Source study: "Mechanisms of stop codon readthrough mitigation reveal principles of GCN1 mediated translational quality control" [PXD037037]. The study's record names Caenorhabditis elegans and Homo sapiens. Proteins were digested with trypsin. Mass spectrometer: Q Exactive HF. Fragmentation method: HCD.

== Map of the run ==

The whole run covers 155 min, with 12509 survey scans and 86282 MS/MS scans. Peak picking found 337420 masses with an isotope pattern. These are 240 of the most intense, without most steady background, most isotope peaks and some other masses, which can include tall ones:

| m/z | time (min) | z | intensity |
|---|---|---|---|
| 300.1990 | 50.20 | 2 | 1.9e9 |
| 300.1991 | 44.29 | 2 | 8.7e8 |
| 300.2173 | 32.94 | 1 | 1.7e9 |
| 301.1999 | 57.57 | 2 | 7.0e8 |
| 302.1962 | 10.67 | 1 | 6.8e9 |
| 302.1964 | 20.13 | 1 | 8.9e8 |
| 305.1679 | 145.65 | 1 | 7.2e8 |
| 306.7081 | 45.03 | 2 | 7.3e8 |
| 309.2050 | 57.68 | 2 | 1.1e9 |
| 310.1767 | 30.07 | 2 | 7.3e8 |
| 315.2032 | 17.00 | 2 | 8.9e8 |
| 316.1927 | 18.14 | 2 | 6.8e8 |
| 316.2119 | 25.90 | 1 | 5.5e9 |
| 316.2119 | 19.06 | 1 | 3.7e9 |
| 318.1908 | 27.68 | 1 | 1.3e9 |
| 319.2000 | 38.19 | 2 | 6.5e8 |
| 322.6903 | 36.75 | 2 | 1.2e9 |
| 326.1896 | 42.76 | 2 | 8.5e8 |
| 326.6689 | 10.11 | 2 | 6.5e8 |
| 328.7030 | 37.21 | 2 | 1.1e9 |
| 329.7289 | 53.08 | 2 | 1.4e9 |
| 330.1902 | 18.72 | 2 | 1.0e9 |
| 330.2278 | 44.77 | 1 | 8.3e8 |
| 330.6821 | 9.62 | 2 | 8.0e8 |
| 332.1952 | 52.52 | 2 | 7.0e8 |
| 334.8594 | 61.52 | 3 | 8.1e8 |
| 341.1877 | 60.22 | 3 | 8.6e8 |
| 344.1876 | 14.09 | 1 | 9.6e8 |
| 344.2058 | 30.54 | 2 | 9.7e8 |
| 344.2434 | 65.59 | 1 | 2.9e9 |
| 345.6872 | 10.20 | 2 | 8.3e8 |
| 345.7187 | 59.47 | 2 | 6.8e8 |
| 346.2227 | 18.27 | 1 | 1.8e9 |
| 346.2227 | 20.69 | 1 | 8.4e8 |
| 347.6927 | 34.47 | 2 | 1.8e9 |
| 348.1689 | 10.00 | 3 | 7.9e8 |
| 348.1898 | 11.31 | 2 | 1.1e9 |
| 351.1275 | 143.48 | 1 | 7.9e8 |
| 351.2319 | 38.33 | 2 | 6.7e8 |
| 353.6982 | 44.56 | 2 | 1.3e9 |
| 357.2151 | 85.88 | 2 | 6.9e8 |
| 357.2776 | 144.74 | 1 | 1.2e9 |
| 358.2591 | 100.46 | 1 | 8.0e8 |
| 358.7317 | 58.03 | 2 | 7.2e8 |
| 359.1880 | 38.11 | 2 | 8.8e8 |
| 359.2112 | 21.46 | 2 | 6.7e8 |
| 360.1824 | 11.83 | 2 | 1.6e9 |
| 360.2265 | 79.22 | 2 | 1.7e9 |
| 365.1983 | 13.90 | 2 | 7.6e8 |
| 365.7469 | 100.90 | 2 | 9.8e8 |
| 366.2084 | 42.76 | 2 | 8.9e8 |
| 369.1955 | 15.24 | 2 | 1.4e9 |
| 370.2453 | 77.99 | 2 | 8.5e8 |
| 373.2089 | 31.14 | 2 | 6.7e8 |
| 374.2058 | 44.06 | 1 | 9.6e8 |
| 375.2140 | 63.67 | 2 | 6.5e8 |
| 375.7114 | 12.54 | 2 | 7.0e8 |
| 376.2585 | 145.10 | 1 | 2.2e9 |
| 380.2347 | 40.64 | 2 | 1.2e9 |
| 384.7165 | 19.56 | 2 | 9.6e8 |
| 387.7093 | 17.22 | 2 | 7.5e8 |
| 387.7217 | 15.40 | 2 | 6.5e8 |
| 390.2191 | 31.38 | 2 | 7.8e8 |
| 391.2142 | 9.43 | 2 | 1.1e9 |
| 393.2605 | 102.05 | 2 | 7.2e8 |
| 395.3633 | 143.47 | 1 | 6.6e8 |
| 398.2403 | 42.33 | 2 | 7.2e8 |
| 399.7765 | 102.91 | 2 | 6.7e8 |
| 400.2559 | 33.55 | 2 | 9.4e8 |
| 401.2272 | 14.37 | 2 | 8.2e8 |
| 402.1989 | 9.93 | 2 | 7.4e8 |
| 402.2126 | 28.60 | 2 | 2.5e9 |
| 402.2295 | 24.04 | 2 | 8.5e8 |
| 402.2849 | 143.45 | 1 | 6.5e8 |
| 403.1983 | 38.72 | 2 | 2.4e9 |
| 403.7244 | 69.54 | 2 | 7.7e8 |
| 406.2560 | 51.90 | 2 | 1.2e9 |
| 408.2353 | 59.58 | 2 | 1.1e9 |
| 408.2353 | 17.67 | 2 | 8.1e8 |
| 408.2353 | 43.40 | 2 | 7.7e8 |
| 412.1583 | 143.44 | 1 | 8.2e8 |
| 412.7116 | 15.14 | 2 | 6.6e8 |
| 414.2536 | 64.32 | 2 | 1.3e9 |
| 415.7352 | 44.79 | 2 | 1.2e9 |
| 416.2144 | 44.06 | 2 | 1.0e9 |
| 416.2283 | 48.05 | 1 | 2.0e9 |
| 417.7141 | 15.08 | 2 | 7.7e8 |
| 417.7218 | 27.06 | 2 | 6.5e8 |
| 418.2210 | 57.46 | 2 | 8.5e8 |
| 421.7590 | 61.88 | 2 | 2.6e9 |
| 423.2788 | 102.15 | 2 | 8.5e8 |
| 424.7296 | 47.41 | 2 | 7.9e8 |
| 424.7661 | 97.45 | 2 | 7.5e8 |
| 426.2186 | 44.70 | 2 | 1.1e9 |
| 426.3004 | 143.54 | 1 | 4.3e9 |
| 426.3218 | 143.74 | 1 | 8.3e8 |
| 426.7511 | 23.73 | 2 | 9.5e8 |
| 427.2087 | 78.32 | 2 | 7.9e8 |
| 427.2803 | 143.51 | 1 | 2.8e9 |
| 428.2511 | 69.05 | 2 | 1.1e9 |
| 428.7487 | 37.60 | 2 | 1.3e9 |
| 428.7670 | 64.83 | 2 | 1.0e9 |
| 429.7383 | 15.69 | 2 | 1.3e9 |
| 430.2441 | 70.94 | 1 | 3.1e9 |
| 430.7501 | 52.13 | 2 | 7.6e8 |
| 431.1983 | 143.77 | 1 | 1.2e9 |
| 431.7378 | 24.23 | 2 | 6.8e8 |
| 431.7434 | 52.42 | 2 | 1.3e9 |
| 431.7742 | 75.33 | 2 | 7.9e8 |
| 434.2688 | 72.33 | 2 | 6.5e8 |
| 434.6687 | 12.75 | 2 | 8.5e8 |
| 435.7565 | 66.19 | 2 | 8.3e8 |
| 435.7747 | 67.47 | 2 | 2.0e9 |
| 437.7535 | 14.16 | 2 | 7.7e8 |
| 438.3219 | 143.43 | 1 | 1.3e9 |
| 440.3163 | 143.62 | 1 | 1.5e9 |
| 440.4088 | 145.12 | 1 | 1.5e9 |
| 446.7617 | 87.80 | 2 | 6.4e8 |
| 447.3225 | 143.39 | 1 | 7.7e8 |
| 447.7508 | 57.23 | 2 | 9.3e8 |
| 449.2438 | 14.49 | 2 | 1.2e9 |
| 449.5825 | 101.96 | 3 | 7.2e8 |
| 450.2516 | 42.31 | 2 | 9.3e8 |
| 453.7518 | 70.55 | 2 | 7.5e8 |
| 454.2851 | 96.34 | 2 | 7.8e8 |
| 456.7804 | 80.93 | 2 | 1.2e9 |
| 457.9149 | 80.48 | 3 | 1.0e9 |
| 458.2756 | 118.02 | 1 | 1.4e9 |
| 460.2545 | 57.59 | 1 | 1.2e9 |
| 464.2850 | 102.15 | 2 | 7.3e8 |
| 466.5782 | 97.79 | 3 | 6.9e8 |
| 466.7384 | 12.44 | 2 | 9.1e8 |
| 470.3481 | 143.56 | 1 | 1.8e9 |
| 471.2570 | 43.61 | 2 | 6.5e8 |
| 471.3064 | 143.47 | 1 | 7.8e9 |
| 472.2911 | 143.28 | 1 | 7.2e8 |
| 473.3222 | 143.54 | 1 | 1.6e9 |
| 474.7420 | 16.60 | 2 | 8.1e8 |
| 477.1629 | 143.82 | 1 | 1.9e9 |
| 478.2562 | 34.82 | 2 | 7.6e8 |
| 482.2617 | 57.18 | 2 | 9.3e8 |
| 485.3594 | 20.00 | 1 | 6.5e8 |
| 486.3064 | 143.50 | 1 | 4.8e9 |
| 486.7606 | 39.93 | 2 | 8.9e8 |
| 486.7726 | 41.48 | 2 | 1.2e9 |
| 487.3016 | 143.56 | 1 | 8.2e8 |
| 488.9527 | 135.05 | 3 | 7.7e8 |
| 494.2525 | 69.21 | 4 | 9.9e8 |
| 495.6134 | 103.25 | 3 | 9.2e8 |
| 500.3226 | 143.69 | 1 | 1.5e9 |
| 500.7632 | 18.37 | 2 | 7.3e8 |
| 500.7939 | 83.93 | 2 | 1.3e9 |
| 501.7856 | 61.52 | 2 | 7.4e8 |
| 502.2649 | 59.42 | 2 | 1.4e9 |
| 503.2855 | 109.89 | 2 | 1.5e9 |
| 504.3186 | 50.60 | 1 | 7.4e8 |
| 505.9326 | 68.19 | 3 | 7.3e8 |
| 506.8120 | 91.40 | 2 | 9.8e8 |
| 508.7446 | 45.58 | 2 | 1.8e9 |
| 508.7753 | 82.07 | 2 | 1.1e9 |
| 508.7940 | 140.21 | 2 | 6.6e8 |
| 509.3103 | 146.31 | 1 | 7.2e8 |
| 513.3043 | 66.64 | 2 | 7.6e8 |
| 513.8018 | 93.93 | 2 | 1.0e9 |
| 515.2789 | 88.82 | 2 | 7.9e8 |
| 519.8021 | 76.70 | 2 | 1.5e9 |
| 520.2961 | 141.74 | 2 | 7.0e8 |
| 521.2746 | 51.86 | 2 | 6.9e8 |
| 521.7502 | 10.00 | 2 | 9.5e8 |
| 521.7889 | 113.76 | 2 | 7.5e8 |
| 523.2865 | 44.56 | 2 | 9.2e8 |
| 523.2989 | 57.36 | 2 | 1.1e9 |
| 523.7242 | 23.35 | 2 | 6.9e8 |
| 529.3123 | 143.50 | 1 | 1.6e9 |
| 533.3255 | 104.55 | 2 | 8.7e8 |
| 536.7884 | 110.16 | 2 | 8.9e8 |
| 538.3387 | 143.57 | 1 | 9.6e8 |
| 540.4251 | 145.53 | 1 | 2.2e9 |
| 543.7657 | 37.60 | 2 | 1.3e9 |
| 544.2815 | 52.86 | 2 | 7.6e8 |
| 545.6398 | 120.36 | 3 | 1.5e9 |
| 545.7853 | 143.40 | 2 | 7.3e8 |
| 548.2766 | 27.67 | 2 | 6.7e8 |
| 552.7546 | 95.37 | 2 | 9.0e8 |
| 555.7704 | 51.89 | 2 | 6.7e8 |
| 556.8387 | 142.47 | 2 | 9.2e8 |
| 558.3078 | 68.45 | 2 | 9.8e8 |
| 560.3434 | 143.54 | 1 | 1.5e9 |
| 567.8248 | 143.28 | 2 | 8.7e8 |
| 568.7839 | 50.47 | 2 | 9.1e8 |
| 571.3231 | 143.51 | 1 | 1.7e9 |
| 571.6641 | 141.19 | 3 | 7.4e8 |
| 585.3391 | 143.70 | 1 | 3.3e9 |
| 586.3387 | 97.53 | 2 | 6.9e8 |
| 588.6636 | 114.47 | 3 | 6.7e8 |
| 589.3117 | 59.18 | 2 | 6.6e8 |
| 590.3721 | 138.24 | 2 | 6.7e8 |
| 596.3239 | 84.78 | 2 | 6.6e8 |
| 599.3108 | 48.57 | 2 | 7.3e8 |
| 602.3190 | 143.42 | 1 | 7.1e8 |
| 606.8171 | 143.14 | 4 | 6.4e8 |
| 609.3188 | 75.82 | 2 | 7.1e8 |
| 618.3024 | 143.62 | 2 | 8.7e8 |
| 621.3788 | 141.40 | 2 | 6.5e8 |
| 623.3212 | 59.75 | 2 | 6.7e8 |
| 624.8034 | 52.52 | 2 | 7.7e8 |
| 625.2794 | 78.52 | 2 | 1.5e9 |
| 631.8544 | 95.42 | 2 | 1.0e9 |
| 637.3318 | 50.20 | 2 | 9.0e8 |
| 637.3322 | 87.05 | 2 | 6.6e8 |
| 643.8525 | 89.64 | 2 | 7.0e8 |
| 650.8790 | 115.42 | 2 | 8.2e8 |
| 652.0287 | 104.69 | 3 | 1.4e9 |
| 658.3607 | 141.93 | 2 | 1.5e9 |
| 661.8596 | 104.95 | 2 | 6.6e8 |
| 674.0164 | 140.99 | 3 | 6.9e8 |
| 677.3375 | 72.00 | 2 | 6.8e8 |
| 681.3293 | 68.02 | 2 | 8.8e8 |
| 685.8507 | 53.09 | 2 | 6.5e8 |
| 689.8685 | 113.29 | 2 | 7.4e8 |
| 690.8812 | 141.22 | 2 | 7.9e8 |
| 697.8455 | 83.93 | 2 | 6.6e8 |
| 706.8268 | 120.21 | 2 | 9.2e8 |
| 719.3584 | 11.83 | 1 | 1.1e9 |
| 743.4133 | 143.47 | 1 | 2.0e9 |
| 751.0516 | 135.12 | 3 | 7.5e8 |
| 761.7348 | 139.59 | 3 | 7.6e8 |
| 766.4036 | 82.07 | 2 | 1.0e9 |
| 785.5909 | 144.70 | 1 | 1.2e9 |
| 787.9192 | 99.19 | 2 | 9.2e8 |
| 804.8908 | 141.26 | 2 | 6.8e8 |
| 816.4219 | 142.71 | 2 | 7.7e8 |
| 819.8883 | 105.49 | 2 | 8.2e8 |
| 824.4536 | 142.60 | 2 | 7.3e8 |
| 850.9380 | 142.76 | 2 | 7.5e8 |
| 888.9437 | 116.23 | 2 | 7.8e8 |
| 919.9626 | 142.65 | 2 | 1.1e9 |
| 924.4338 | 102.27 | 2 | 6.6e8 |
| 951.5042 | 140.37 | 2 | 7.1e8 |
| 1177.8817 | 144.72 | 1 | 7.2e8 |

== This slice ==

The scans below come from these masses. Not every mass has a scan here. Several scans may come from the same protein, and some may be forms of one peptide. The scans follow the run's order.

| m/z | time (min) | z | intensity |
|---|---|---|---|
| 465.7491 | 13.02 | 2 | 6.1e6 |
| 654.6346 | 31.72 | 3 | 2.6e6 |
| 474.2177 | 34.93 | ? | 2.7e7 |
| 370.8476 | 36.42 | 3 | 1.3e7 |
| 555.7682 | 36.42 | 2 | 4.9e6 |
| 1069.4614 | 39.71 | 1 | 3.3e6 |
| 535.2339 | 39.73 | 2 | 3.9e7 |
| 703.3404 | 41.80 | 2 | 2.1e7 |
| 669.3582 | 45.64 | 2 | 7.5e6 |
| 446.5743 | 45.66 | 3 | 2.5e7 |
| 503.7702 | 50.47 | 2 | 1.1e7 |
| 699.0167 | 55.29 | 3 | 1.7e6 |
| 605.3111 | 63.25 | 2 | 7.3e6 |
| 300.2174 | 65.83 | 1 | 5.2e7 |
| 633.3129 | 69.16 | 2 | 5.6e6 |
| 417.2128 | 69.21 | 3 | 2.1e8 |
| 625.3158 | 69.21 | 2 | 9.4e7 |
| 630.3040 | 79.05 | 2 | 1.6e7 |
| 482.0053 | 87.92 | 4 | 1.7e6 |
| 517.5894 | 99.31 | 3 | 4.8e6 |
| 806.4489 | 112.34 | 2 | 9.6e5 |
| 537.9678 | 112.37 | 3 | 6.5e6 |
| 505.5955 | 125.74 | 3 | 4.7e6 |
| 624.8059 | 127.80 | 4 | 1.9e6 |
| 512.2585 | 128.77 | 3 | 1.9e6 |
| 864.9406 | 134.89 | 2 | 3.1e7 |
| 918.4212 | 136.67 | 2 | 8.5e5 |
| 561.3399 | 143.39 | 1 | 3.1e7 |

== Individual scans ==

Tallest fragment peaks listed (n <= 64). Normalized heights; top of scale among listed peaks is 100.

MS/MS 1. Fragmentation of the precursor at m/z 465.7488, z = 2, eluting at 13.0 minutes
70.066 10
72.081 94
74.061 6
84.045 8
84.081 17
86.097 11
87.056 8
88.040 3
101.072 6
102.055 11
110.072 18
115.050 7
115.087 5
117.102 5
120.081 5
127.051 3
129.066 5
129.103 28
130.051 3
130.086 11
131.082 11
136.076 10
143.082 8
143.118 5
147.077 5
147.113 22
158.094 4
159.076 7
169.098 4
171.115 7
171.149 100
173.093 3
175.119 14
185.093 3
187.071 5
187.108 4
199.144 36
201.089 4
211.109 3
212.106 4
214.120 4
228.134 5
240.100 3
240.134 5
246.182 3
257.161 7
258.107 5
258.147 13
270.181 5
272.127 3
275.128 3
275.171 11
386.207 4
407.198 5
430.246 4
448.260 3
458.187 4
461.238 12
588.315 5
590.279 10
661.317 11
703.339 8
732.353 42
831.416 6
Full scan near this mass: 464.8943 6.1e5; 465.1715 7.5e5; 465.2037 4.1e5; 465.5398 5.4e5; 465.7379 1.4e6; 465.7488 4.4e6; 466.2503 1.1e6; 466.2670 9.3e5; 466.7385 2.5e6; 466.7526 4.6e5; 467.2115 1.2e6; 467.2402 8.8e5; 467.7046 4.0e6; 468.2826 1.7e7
Peptide call: VVAAEGEQK
Conf.: very strong
Source protein: Protein unc-1 (unc-1, Q21190)
Interpreted peaks: 147.11 y1, 275.17 y2, 461.24 y4, 590.28 y5, 661.32 y6, 732.35 y7, 831.42 y8, 199.14 b2, 270.18 b3, 129.10 y1-H2O, 130.09 y1-NH3, 257.16 y2-H2O, 258.15 y2-NH3, 386.21 y3-H2O, 171.15 a2, 115.09 internal-AA-CO, 143.08 internal-AA, 143.12 internal-VA-CO, 159.08 internal-EG-CO, 171.12 internal-VA, 173.09 internal-AE-CO, 187.07 internal-EG, 201.09 internal-AE, 240.10 internal-EQ-H2O, 258.11 internal-EQ, 72.08 imm V, 84.05 imm E-H2O, 84.08 imm K-NH3, 101.07 imm Q, 102.06 imm E

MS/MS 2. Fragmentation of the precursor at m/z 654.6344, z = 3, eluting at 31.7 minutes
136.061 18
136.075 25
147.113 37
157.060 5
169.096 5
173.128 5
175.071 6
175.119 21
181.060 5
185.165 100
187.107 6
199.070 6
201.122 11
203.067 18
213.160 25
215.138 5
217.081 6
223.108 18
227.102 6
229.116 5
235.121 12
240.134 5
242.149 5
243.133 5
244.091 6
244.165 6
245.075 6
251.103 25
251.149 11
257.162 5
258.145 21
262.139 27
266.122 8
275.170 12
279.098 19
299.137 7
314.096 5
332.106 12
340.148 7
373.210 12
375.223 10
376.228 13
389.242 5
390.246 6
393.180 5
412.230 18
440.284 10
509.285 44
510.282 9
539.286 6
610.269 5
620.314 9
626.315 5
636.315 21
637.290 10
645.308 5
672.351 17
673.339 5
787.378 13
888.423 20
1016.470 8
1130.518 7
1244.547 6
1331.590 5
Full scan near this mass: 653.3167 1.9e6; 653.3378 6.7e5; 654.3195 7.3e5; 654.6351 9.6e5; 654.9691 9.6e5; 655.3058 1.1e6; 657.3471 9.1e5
Peptide call: LVSDESSNNQTDYPHQK
Conf.: very strong
Source protein: GOST seven transmembrane domain-containing protein (C15H9.5, Q18024)
Interpreted peaks: 147.11 y1, 275.17 y2, 412.23 y3, 509.29 y4, 672.35 y5, 787.38 y6, 888.42 y7, 1016.47 y8, 1130.52 y9, 1244.55 y10, 1331.59 y11, 213.16 b2, 257.16 y2-H2O, 258.15 y2-NH3, 185.17 a2, 157.06 internal-SS-H2O, 169.10 internal-VS-H2O, 175.07 internal-SS, 187.11 internal-VS, 199.07 internal-ES-H2O, 203.07 internal-SD, 217.08 internal-ES, 235.12 internal-PH, 245.08 internal-DE, 251.10 internal-DY-CO, 279.10 internal-DY, 314.10 internal-SDE-H2O, 332.11 internal-SDE, 136.08 imm Y

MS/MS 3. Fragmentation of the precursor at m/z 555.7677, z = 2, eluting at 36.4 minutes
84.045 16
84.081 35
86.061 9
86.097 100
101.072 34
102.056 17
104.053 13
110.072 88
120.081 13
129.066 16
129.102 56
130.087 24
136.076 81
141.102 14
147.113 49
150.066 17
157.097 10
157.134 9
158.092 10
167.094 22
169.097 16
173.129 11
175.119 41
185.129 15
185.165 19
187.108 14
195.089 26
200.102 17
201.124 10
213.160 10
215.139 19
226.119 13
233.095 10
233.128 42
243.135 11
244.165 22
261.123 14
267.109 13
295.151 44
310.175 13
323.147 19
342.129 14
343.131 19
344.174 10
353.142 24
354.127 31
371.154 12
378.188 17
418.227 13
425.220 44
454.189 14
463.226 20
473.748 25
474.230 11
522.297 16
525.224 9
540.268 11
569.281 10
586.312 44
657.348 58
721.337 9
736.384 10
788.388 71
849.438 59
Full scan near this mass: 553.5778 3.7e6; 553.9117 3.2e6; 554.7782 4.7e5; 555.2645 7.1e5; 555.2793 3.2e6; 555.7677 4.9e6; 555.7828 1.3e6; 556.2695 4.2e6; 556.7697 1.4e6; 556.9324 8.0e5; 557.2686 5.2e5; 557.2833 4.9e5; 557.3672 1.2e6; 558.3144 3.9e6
Peptide call: GAGHMAPQWR
Conf.: very strong
Source protein: Serine carboxypeptidase ctsa-1.1 (ctsa-1.1, P52717)
Interpreted peaks: 175.12 y1, 586.31 y4, 657.35 y5, 788.39 y6, 463.23 y7++, 129.07 b2, 323.15 b4, 454.19 b5, 525.22 b6, 344.17 y2-NH3, 569.28 y4-NH3, 101.07 a2, 158.09 a3, 295.15 a4, 84.05 imm Q-NH3, 104.05 imm M, 110.07 imm H

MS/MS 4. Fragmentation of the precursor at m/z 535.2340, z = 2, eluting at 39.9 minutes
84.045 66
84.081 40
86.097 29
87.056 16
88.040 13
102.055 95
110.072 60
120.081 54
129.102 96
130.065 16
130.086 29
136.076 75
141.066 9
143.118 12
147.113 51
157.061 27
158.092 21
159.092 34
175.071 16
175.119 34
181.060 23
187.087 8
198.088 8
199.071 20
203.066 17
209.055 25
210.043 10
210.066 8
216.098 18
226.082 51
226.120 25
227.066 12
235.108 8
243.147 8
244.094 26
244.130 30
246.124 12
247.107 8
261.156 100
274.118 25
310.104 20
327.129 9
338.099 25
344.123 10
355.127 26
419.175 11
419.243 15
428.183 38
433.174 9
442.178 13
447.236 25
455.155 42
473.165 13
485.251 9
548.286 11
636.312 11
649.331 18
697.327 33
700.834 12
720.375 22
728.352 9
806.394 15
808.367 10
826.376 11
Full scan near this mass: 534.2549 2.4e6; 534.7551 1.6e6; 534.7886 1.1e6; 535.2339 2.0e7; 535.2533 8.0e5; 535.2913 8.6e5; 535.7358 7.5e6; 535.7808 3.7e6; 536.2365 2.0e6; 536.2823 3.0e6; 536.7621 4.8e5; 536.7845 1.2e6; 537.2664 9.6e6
Peptide call: ENEYSWNK
Conf.: strong
Source protein: Serine carboxypeptidase ctsa-1.1 (ctsa-1.1, P52717)
Interpreted peaks: 147.11 y1, 261.16 y2, 447.24 y3, 697.33 y5, 826.38 y6, 244.09 b2, 129.10 y1-H2O, 130.09 y1-NH3, 243.15 y2-H2O, 244.13 y2-NH3, 808.37 y6-H2O, 226.08 b2-H2O, 227.07 b2-NH3, 355.13 b3-H2O, 102.06 a1, 216.10 a2, 84.05 imm E-H2O, 84.08 imm K-NH3, 87.06 imm N, 136.08 imm Y, 159.09 imm W

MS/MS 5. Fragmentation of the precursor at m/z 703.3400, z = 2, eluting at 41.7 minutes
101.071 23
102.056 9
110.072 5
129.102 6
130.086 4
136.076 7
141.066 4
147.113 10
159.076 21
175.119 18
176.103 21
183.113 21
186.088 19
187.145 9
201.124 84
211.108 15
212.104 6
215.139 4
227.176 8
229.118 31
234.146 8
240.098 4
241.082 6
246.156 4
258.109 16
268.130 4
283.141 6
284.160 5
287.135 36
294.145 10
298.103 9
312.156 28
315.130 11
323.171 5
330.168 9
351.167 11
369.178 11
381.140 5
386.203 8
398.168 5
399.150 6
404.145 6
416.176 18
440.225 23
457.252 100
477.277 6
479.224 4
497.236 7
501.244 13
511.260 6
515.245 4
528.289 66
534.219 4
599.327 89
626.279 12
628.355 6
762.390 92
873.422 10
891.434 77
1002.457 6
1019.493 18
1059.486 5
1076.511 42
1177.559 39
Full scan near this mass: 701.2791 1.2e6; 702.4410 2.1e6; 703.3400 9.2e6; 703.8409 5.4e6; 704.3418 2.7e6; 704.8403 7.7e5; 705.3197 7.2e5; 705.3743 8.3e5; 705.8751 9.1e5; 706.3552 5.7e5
Peptide call: EVTGQEYAAPNAR
Conf.: very strong
Source protein: proline--tRNA ligase (pars-1, Q22620)
Interpreted peaks: 175.12 y1, 246.16 y2, 457.25 y4, 528.29 y5, 599.33 y6, 762.39 y7, 891.43 y8, 1019.49 y9, 1076.51 y10, 1177.56 y11, 229.12 b2, 330.17 b3, 515.25 b5, 440.23 y4-NH3, 511.26 y5-NH3, 873.42 y8-H2O, 1002.46 y9-NH3, 501.24 y9-H2O++, 1059.49 y10-NH3, 211.11 b2-H2O, 312.16 b3-H2O, 369.18 b4-H2O, 497.24 b5-H2O, 626.28 b6-H2O, 102.06 a1, 201.12 a2, 141.07 internal-TG-H2O, 159.08 internal-TG, 186.09 internal-GQ, 212.10 internal-PN, 240.10 internal-QE-H2O, 258.11 internal-QE, 283.14 internal-APN, 287.14 internal-TGQ, 315.13 internal-GQE, 386.20 internal-VTGQ, 416.18 internal-TGQE, 101.07 imm Q, 136.08 imm Y

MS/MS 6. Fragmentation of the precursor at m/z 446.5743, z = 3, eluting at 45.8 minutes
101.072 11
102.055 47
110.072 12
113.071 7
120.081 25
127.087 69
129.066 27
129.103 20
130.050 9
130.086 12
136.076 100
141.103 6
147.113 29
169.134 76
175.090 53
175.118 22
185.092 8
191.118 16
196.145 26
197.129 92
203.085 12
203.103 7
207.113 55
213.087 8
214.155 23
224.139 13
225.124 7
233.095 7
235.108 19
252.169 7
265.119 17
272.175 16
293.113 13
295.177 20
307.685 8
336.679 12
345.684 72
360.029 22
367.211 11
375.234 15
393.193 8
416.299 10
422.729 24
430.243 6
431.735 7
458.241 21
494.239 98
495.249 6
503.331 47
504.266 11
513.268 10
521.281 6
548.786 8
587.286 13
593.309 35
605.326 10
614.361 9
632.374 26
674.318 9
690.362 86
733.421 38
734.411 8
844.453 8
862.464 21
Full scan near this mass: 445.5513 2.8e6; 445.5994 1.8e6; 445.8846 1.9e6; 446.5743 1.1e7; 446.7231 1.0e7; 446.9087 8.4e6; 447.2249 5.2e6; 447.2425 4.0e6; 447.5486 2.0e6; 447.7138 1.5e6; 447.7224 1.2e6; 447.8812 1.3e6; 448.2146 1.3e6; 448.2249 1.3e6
Peptide call: QIAYETESLRK
Conf.: very strong
Source protein: Nematode cuticle collagen N-terminal domain-containing protein (col-160, Q20921)
Interpreted peaks: 147.11 y1, 416.30 y3, 503.33 y4, 252.17 y4++, 632.37 y5, 733.42 y6, 367.21 y6++, 862.46 y7, 431.74 y7++, 513.27 y8++, 548.79 y9++, 605.33 y10++, 129.10 y1-H2O, 130.09 y1-NH3, 614.36 y5-H2O, 307.69 y5-H2O++, 844.45 y7-H2O, 422.73 y7-H2O++, 504.27 y8-H2O++, 224.14 b2-H2O, 225.12 b2-NH3, 295.18 b3-H2O, 458.24 b4-H2O, 587.29 b5-H2O, 101.07 a1, 214.16 a2, 102.06 imm E, 136.08 imm Y

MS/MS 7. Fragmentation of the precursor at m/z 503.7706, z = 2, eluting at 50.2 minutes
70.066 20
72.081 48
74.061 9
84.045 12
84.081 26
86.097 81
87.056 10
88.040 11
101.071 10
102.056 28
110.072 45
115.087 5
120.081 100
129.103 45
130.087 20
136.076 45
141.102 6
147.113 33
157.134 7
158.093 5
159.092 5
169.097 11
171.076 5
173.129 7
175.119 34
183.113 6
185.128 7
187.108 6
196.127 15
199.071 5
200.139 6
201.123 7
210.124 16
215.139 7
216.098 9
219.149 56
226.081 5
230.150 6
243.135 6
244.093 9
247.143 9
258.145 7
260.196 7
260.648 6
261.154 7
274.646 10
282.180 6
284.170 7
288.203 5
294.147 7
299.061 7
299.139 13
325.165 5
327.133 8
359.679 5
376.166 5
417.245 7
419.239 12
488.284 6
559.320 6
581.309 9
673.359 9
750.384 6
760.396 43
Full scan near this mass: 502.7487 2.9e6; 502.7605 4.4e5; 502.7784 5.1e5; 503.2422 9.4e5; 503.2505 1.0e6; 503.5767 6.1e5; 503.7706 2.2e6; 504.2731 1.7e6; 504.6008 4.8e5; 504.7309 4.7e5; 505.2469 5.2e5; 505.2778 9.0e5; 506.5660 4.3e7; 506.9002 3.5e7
Peptide call: FVSNAALER
Conf.: strong
Source protein: proline--tRNA ligase (pars-1, Q22620)
Interpreted peaks: 175.12 y1, 417.25 y3, 488.28 y4, 559.32 y5, 673.36 y6, 760.40 y7, 247.14 b2, 158.09 y1-NH3, 219.15 a2, 157.13 internal-AL-CO, 169.10 internal-VS-H2O, 185.13 internal-AL, 187.11 internal-VS, 215.14 internal-LE-CO, 243.14 internal-LE, 72.08 imm V, 84.05 imm E-H2O, 86.10 imm L/I, 87.06 imm N, 102.06 imm E, 120.08 imm F

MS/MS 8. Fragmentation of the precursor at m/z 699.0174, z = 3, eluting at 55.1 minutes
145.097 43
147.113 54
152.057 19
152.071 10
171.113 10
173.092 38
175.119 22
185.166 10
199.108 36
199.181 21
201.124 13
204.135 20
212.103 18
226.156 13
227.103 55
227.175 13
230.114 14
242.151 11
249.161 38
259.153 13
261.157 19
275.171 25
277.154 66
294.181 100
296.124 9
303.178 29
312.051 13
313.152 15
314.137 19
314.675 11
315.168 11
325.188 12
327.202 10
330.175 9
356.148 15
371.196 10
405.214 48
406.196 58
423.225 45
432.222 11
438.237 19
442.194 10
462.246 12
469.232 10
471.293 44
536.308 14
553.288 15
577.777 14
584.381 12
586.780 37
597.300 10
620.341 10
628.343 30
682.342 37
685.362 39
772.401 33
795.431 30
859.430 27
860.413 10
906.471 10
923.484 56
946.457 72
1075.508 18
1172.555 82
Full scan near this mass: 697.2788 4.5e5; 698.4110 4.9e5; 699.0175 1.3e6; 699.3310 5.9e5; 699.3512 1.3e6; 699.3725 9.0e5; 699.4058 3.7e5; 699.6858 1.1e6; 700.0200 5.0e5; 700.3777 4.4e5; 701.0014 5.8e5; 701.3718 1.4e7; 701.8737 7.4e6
Peptide call: TPKPEELQPESSSGPVEQR
Conf.: very strong
Source protein: GOST seven transmembrane domain-containing protein (C15H9.5, Q18024)
Interpreted peaks: 175.12 y1, 303.18 y2, 432.22 y3, 628.34 y5, 314.68 y5++, 685.36 y6, 772.40 y7, 859.43 y8, 946.46 y9, 1075.51 y10, 1172.56 y11, 586.78 y11++, 199.11 b2, 327.20 b3, 277.15 b5++, 682.34 b6, 795.43 b7, 923.48 b8, 462.25 b8++, 577.78 y11-H2O++, 171.11 a2, 226.16 internal-PK, 227.10 internal-PE, 242.15 internal-LQ, 296.12 internal-PES-H2O, 314.14 internal-PES, 356.15 internal-PEE, 371.20 internal-ELQ, 442.19 internal-QPES, 469.23 internal-PEEL

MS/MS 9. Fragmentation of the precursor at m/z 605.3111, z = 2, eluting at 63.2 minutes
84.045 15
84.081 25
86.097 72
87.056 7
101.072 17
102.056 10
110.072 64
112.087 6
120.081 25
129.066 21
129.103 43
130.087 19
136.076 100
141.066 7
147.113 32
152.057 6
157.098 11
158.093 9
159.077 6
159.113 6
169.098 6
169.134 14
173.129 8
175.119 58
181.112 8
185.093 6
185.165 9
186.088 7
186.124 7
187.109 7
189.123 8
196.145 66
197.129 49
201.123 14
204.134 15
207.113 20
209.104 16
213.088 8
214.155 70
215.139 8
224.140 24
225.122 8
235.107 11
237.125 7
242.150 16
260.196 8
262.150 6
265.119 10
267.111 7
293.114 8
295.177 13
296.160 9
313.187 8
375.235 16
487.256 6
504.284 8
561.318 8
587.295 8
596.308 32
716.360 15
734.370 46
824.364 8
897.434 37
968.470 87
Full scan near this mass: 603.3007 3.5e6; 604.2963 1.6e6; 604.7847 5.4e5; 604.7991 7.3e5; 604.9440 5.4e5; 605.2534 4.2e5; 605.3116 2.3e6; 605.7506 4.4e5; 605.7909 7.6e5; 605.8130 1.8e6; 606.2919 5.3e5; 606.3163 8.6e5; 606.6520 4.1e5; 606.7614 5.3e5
Against scan 6, the neutral mass is about 128.09 Da lighter. Shifted by that mass: that scan's y4 to 375.24 (y3 here), y5 to 504.28 (y4 here), y7 to 734.37 (y6 here).
Peptide call: QIAYETESLR
Conf.: very strong
Source protein: Nematode cuticle collagen N-terminal domain-containing protein (col-160, Q20921)
Interpreted peaks: 175.12 y1, 375.24 y3, 504.28 y4, 734.37 y6, 897.43 y7, 968.47 y8, 242.15 b2, 313.19 b3, 158.09 y1-NH3, 487.26 y4-NH3, 716.36 y6-H2O, 224.14 b2-H2O, 225.12 b2-NH3, 295.18 b3-H2O, 296.16 b3-NH3, 101.07 a1, 214.16 a2, 596.31 precursor-H2O++, 173.13 internal-SL-CO, 201.12 internal-SL, 207.11 internal-AY-CO, 235.11 internal-AY, 265.12 internal-YE-CO, 293.11 internal-YE, 84.05 imm E-H2O, 86.10 imm L/I, 102.06 imm E, 112.09 imm R-NH3, 136.08 imm Y

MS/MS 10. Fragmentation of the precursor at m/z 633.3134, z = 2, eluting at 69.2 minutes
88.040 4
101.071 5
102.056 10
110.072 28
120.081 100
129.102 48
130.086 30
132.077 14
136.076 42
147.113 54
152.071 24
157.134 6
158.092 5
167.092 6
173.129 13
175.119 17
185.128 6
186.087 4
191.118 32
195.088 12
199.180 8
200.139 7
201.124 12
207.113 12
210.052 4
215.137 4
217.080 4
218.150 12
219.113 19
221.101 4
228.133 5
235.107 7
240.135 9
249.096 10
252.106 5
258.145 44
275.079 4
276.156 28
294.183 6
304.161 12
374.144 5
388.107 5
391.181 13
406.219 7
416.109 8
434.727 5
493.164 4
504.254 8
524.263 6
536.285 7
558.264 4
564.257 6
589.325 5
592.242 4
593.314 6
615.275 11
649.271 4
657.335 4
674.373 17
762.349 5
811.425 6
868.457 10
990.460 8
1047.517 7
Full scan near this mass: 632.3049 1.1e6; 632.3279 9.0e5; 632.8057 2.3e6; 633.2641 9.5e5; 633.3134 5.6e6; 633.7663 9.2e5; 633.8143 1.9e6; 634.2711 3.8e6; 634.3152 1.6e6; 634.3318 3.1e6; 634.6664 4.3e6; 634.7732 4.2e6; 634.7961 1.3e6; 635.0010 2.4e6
Peptide call: unidentified

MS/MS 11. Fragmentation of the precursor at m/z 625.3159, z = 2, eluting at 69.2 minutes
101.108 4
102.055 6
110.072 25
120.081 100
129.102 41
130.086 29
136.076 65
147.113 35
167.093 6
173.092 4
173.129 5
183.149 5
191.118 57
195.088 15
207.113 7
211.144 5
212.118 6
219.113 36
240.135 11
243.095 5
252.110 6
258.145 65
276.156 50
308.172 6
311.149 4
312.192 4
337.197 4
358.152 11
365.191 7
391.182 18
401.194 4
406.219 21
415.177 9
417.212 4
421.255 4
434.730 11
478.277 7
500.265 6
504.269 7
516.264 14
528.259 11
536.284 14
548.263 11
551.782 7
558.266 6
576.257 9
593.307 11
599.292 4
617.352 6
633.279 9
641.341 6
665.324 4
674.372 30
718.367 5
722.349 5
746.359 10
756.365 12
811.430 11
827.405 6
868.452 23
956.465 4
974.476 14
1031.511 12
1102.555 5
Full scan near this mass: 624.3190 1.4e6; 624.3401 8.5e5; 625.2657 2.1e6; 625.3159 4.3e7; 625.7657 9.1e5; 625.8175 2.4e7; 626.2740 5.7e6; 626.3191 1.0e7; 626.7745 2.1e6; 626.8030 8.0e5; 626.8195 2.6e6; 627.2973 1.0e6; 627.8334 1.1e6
Peptide call: FAYGHGLIDEK
Conf.: very strong
Source protein: Serine carboxypeptidase ctsa-1.1 (ctsa-1.1, P52717)
Interpreted peaks: 147.11 y1, 276.16 y2, 391.18 y3, 504.27 y4, 617.35 y5, 674.37 y6, 811.43 y7, 406.22 y7++, 868.45 y8, 434.73 y8++, 1031.51 y9, 516.26 y9++, 1102.56 y10, 551.78 y10++, 219.11 b2, 576.26 b5, 633.28 b6, 746.36 b7, 974.48 b9, 129.10 y1-H2O, 130.09 y1-NH3, 258.15 y2-H2O, 956.47 b9-H2O, 191.12 a2, 548.26 a5, 718.37 a7, 167.09 internal-GH-CO, 195.09 internal-GH, 252.11 internal-GHG, 308.17 internal-HGL, 358.15 internal-YGH, 365.19 internal-GHGL, 421.26 internal-HGLI, 101.11 imm K, 102.06 imm E, 110.07 imm H, 120.08 imm F, 136.08 imm Y

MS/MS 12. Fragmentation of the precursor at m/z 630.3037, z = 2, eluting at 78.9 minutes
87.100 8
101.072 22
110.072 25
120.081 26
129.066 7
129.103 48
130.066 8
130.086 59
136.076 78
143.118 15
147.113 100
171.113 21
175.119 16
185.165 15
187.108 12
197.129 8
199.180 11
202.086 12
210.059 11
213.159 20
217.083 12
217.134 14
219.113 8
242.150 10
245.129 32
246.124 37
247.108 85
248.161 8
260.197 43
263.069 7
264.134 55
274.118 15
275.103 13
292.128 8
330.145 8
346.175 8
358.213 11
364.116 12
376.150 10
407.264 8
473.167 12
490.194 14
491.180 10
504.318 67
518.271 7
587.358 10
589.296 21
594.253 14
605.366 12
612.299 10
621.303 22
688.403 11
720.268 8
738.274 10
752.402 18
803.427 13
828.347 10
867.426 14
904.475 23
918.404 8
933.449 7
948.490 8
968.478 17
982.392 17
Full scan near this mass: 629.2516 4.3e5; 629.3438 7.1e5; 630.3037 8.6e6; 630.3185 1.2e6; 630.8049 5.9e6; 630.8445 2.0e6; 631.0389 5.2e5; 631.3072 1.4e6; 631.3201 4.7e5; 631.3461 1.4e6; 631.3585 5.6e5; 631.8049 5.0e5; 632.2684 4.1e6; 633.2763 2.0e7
Peptide call: QYTDM(+15.99)TPFIK
Conf.: very strong
Source protein: Serine carboxypeptidase ctsa-1.1 (ctsa-1.1, P52717)
Interpreted peaks: 147.11 y1, 260.20 y2, 407.26 y3, 504.32 y4, 605.37 y5, 752.40 y6, 867.43 y7, 968.48 y8, 292.13 b2, 129.10 y1-H2O, 130.09 y1-NH3, 587.36 y5-H2O, 688.40 y6-CH4SO, 803.43 y7-CH4SO, 904.48 y8-CH4SO, 274.12 b2-H2O, 275.10 b2-NH3, 376.15 b3-NH3, 490.19 b4-H2O, 491.18 b4-NH3, 738.27 b6-H2O, 982.39 b8-H2O, 101.07 a1, 264.13 a2, 621.30 precursor-H2O++, 217.08 internal-TD, 217.13 internal-PF-CO, 245.13 internal-PF, 263.07 internal-DM(+15.99), 346.18 internal-TPF, 358.21 internal-PFI, 364.12 internal-TDM(+15.99), 120.08 imm F, 136.08 imm Y

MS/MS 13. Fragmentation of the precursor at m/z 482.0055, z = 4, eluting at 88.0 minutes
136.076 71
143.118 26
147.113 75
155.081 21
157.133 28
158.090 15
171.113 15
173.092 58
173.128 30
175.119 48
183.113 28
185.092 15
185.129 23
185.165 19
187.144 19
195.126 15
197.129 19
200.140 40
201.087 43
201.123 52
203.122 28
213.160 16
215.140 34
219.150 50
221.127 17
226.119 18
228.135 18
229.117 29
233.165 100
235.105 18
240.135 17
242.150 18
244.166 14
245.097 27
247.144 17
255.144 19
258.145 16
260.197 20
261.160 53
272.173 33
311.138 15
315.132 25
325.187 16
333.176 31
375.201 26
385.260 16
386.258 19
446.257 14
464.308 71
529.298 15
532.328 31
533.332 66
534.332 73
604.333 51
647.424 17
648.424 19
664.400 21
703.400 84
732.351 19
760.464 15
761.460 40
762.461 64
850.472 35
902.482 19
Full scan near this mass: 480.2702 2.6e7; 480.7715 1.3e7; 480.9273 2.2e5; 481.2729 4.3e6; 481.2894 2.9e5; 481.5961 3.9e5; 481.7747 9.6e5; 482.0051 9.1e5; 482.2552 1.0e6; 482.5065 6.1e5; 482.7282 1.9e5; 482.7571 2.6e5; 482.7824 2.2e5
Peptide call: FVQPM(+15.99)IQISHEITTHK
Conf.: weak
Source protein: Suppressor of Ty 6 homolog (emb-5, P34703), if the peptide is right
Interpreted peaks: 147.11 y1, 247.14 b2, 375.20 b3, 219.15 a2

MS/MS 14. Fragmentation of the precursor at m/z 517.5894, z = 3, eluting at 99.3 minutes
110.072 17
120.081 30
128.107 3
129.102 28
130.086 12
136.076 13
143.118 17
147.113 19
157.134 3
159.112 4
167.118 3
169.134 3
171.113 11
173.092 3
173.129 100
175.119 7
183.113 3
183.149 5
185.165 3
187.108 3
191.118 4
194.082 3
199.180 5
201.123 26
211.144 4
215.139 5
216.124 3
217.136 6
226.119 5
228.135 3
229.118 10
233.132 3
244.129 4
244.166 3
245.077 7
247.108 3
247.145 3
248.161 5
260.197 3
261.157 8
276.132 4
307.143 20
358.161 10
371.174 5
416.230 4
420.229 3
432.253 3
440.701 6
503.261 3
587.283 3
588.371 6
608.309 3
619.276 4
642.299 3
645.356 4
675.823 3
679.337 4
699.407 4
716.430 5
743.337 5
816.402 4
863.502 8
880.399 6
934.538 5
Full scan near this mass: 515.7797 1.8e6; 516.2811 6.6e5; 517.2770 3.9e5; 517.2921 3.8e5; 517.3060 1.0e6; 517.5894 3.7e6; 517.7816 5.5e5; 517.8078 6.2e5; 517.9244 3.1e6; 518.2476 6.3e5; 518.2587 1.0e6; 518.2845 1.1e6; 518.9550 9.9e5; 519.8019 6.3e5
Peptide call: SLLDEIHTAM(+15.99)YNK
Conf.: very strong
Source protein: proline--tRNA ligase (pars-1, Q22620)
Interpreted peaks: 147.11 y1, 261.16 y2, 642.30 y5, 743.34 y6, 880.40 y7, 440.70 y7++, 619.28 y10++, 675.82 y11++, 201.12 b2, 129.10 y1-H2O, 130.09 y1-NH3, 244.13 y2-NH3, 679.34 y6-CH4SO, 816.40 y7-CH4SO, 587.28 y10-CH4SO++, 183.11 b2-H2O, 173.13 a2, 173.09 internal-TA, 229.12 internal-LD, 245.08 internal-DE, 358.16 internal-LDE, 110.07 imm H, 136.08 imm Y
Apparently also in the isolation window: VAFQNLITK [z=2] - 171.11 b2, 248.16 y2, 588.37 y5, 716.43 y6, 863.50 y7, 934.54 y8

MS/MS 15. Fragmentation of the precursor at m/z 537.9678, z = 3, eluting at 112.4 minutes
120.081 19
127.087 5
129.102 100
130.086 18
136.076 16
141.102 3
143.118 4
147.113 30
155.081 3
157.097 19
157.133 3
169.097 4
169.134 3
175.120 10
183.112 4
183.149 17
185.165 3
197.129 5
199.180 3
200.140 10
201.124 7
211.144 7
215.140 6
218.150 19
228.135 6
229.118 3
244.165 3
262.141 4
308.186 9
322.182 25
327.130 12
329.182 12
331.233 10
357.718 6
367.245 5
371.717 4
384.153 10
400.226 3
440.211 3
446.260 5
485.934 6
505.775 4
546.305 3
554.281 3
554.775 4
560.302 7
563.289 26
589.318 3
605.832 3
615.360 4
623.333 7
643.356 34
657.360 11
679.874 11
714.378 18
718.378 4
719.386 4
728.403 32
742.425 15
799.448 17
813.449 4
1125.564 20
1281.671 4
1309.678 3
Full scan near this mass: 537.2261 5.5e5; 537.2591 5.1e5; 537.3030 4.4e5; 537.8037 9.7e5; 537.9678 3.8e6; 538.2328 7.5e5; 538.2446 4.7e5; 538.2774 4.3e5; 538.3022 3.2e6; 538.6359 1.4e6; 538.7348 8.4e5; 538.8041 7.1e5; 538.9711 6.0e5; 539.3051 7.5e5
Peptide call: GVPIRFEVGPNDLAK
Conf.: very strong
Source protein: proline--tRNA ligase (pars-1, Q22620)
Interpreted peaks: 147.11 y1, 218.15 y2, 331.23 y3, 446.26 y4, 560.30 y5, 657.36 y6, 329.18 y6++, 714.38 y7, 813.45 y8, 623.33 y11++, 679.87 y12++, 728.40 y13++, 485.93 y13+++, 157.10 b2, 799.45 b7, 400.23 b7++, 1281.67 b12, 130.09 y1-NH3, 200.14 y2-H2O, 201.12 y2-NH3, 129.10 a2, 127.09 internal-GP-CO, 155.08 internal-GP, 169.13 internal-VP-CO, 183.15 internal-PI-CO, 197.13 internal-VP, 211.14 internal-PI, 229.12 internal-EV, 327.13 internal-PND, 367.25 internal-PIR, 384.15 internal-GPND, 440.21 internal-PNDL, 546.31 internal-IRFE, 643.36 internal-PIRFE, 742.43 internal-PIRFEV, 120.08 imm F

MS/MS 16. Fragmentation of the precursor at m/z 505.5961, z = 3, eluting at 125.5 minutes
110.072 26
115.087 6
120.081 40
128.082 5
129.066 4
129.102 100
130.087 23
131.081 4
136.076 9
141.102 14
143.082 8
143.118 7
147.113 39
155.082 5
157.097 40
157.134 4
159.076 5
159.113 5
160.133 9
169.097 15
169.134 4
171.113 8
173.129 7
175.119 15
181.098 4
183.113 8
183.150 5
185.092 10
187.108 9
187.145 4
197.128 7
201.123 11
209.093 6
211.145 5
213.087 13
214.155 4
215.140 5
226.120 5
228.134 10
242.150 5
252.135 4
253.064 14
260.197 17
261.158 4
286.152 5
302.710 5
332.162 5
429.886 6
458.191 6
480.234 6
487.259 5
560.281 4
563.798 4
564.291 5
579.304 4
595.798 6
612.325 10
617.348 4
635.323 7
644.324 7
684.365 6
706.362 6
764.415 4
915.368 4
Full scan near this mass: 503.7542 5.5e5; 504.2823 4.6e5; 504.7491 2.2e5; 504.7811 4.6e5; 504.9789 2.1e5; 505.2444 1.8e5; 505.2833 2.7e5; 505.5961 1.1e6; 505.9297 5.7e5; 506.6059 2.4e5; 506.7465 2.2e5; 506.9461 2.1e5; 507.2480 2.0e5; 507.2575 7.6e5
Peptide call: GVAPAM(+15.99)AHFDELLK
Conf.: very strong
Source protein: Serine carboxypeptidase ctsa-1.1 (ctsa-1.1, P52717)
Interpreted peaks: 147.11 y1, 260.20 y2, 187.15 y3++, 617.35 y5, 764.42 y6, 560.28 y9++, 595.80 y10++, 644.32 y11++, 429.89 y11+++, 157.10 b2, 228.13 b3, 130.09 y1-NH3, 563.80 y10-CH4SO++, 612.33 y11-CH4SO++, 635.32 y11-H2O++, 129.10 a2, 141.10 internal-AP-CO, 143.12 internal-VA-CO, 169.10 internal-AP, 171.11 internal-VA, 110.07 imm H, 120.08 imm F

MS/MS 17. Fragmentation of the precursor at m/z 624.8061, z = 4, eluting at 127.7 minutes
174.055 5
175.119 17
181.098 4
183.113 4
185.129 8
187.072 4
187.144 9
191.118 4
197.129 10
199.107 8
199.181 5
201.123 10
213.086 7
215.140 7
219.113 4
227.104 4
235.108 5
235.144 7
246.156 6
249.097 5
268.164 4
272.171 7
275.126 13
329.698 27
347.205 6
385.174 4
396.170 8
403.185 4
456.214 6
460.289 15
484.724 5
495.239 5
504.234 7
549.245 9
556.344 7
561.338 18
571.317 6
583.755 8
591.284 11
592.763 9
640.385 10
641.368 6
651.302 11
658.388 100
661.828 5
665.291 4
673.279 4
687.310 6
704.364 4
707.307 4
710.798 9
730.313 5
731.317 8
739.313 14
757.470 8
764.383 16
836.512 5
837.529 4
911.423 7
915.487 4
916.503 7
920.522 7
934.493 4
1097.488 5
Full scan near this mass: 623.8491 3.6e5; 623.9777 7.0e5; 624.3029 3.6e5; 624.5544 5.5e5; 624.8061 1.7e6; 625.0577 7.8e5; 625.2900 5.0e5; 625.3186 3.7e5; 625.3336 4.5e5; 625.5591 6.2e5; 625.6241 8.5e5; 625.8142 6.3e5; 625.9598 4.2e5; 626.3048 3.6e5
Peptide call: HHQTFIM(+31.99)GESYGGVYVPTLTAR
Conf.: moderate
Source protein: Serine carboxypeptidase ctsa-1.1 (ctsa-1.1, P52717), if the peptide is right
Interpreted peaks: 175.12 y1, 246.16 y2, 347.21 y3, 460.29 y4, 561.34 y5, 658.39 y6, 329.70 y6++, 920.52 y8, 275.13 b2, 403.19 b3, 504.23 b4, 651.30 b5, 764.38 b6, 710.80 b12++, 739.31 b13++, 640.39 y6-H2O, 641.37 y6-NH3, 385.17 b3-H2O, 673.28 b11-H2O++, 730.31 b13-H2O++, 181.10 internal-PT-H2O, 187.07 internal-GE, 187.14 internal-TL-CO, 197.13 internal-VP, 199.11 internal-PT, 215.14 internal-TL

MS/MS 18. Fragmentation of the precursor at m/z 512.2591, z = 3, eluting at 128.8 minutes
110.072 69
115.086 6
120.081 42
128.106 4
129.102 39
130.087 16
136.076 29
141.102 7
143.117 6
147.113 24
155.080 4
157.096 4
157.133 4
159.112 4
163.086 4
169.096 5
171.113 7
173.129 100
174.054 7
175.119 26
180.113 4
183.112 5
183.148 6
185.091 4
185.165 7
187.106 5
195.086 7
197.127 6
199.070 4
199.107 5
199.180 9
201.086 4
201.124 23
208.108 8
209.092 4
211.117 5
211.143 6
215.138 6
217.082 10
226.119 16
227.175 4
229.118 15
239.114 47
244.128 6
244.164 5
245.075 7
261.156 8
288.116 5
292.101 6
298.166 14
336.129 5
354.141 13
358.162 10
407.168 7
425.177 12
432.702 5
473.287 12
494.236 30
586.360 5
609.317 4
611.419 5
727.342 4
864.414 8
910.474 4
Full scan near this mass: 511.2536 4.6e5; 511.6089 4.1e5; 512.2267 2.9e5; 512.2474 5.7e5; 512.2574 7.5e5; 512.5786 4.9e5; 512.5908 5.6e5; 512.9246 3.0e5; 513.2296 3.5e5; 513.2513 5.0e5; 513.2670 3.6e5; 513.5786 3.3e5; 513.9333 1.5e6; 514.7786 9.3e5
Against scan 14, the neutral mass is about 15.99 Da lighter. The peaks in common include that scan's b2, y1 and y2. Moved by the same mass, divided by the ion's charge: scan 14's y6 to 727.34, y7 to 864.41, y7++ to 432.70.
Peptide call: SLLDEIHTAMYNK
Conf.: strong
Source protein: proline--tRNA ligase (pars-1, Q22620)
Interpreted peaks: 147.11 y1, 261.16 y2, 727.34 y6, 864.41 y7, 432.70 y7++, 201.12 b2, 129.10 y1-H2O, 130.09 y1-NH3, 244.13 y2-NH3, 183.11 b2-H2O, 173.13 a2, 358.16 internal-LDE, 110.07 imm H, 136.08 imm Y

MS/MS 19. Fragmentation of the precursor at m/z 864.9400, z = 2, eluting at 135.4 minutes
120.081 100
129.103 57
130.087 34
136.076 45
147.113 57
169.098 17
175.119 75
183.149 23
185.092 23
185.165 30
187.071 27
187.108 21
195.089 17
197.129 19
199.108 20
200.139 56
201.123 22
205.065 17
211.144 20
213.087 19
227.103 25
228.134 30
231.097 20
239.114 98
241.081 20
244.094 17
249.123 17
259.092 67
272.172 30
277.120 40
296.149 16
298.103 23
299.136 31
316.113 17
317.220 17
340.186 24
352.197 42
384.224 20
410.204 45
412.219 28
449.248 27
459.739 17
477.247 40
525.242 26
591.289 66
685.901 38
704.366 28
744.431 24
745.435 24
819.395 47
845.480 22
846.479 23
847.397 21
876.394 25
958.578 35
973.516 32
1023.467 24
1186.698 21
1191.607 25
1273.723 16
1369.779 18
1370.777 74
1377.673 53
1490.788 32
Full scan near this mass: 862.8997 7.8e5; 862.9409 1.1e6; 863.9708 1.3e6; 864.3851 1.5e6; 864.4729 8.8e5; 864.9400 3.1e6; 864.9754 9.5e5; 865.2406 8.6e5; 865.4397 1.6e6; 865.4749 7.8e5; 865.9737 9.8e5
Peptide call: THIADFAPEVAW(+15.99)VTR
Conf.: very weak
Lower-ranked matches: THIADFAP(+15.99)EVAWVTR (very weak)
Source protein: proline--tRNA ligase (pars-1, Q22620), if the peptide is right
Interpreted peaks for the first candidate: 175.12 y1, 973.52 y8, 1191.61 y10, 1377.67 y12, 1490.79 y13, 239.11 b2, 352.20 b3, 120.08 imm F

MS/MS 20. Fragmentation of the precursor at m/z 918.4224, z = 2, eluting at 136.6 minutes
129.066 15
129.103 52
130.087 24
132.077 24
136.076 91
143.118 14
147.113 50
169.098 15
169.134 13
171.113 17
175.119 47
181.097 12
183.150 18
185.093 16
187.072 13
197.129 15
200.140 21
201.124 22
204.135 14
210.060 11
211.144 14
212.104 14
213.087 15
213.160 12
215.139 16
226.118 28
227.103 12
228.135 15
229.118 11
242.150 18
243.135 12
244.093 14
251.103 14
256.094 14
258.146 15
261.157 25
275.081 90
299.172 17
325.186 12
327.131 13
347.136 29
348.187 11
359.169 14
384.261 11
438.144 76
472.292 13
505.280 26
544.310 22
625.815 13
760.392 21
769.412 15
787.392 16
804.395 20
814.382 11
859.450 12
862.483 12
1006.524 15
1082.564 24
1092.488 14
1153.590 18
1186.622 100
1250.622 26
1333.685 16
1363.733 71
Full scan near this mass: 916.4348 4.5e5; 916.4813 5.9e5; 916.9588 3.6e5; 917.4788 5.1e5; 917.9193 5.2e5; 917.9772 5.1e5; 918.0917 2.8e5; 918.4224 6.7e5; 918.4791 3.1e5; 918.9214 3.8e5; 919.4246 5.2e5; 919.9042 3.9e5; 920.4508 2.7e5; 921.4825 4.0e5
Peptide call: NC(+57.02)YFPM(+15.99)FVSNAALER picked at isotope +1
Conf.: strong
Source protein: proline--tRNA ligase (pars-1, Q22620)
Interpreted peaks: 175.12 y1, 760.39 y7, 859.45 y8, 1006.52 y9, 1250.62 y11, 625.82 y11++, 275.08 b2, 438.14 b3, 1186.62 y11-CH4SO, 1333.69 y12-CH4SO, 136.08 imm Y

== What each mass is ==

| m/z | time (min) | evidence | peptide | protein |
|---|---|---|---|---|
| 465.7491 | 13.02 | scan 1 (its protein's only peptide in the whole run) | VVAAEGEQK | unc-1 (rests on one peptide) |
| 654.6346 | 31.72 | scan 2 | LVSDESSNNQTDYPHQK | C15H9.5 |
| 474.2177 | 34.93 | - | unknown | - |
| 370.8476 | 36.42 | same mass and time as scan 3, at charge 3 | GAGHMAPQWR | ctsa-1.1 |
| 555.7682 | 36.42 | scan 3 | GAGHMAPQWR | ctsa-1.1 |
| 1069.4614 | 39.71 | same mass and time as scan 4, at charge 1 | ENEYSWNK | ctsa-1.1 |
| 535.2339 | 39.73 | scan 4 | ENEYSWNK | ctsa-1.1 |
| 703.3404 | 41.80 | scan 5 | EVTGQEYAAPNAR | pars-1 |
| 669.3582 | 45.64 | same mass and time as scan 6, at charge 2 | QIAYETESLRK | col-160 |
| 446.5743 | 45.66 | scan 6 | QIAYETESLRK | col-160 |
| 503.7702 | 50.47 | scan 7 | FVSNAALER | pars-1 |
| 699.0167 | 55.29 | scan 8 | TPKPEELQPESSSGPVEQR | C15H9.5 |
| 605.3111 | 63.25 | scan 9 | QIAYETESLR | col-160 |
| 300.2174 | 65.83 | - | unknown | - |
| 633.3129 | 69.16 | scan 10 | unknown | - |
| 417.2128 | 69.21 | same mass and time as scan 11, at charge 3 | FAYGHGLIDEK | ctsa-1.1 |
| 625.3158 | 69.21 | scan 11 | FAYGHGLIDEK | ctsa-1.1 |
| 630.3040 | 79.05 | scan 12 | QYTDM(+15.99)TPFIK | ctsa-1.1 |
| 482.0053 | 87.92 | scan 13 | FVQPM(+15.99)IQISHEITTHK (uncertain) | emb-5, if the peptide is right |
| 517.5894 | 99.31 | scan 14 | SLLDEIHTAM(+15.99)YNK | pars-1 |
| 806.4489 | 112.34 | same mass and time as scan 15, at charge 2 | GVPIRFEVGPNDLAK | pars-1 |
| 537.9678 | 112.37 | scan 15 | GVPIRFEVGPNDLAK | pars-1 |
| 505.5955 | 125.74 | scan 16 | GVAPAM(+15.99)AHFDELLK | ctsa-1.1 |
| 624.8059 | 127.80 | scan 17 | HHQTFIM(+31.99)GESYGGVYVPTLTAR (uncertain) | ctsa-1.1, if the peptide is right |
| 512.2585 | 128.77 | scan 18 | SLLDEIHTAMYNK | pars-1 |
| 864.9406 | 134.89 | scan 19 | THIADFAPEVAW(+15.99)VTR (only a guess) | pars-1, if the peptide is right |
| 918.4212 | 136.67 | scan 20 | NC(+57.02)YFPM(+15.99)FVSNAALER picked at isotope +1 | pars-1 |
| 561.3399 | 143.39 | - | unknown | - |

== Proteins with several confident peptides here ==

- Scans 2 and 8: 2 peptides of GOST seven transmembrane domain-containing protein (C15H9.5, Q18024). These scans cover residues 146-164 and 550-566 of its 581 residues.
- Scans 3, 4, 11, 12 and 16: 5 peptides of Serine carboxypeptidase ctsa-1.1 (ctsa-1.1, P52717). These scans cover residues 96-103, 208-218, 286-299, 368-377 and 443-452 of its 469 residues. Scan 17 may belong here too.
- Scans 5, 7, 14, 15, 18 and 20: 5 peptides of proline--tRNA ligase (pars-1, Q22620). These scans cover residues 48-60, 150-164, 433-447 and 474-486 of its 581 residues. Scan 19 may belong here too.
- Scans 6 and 9: 2 peptides of Nematode cuticle collagen N-terminal domain-containing protein (col-160, Q20921). These scans cover residues 8-18 of its 317 residues.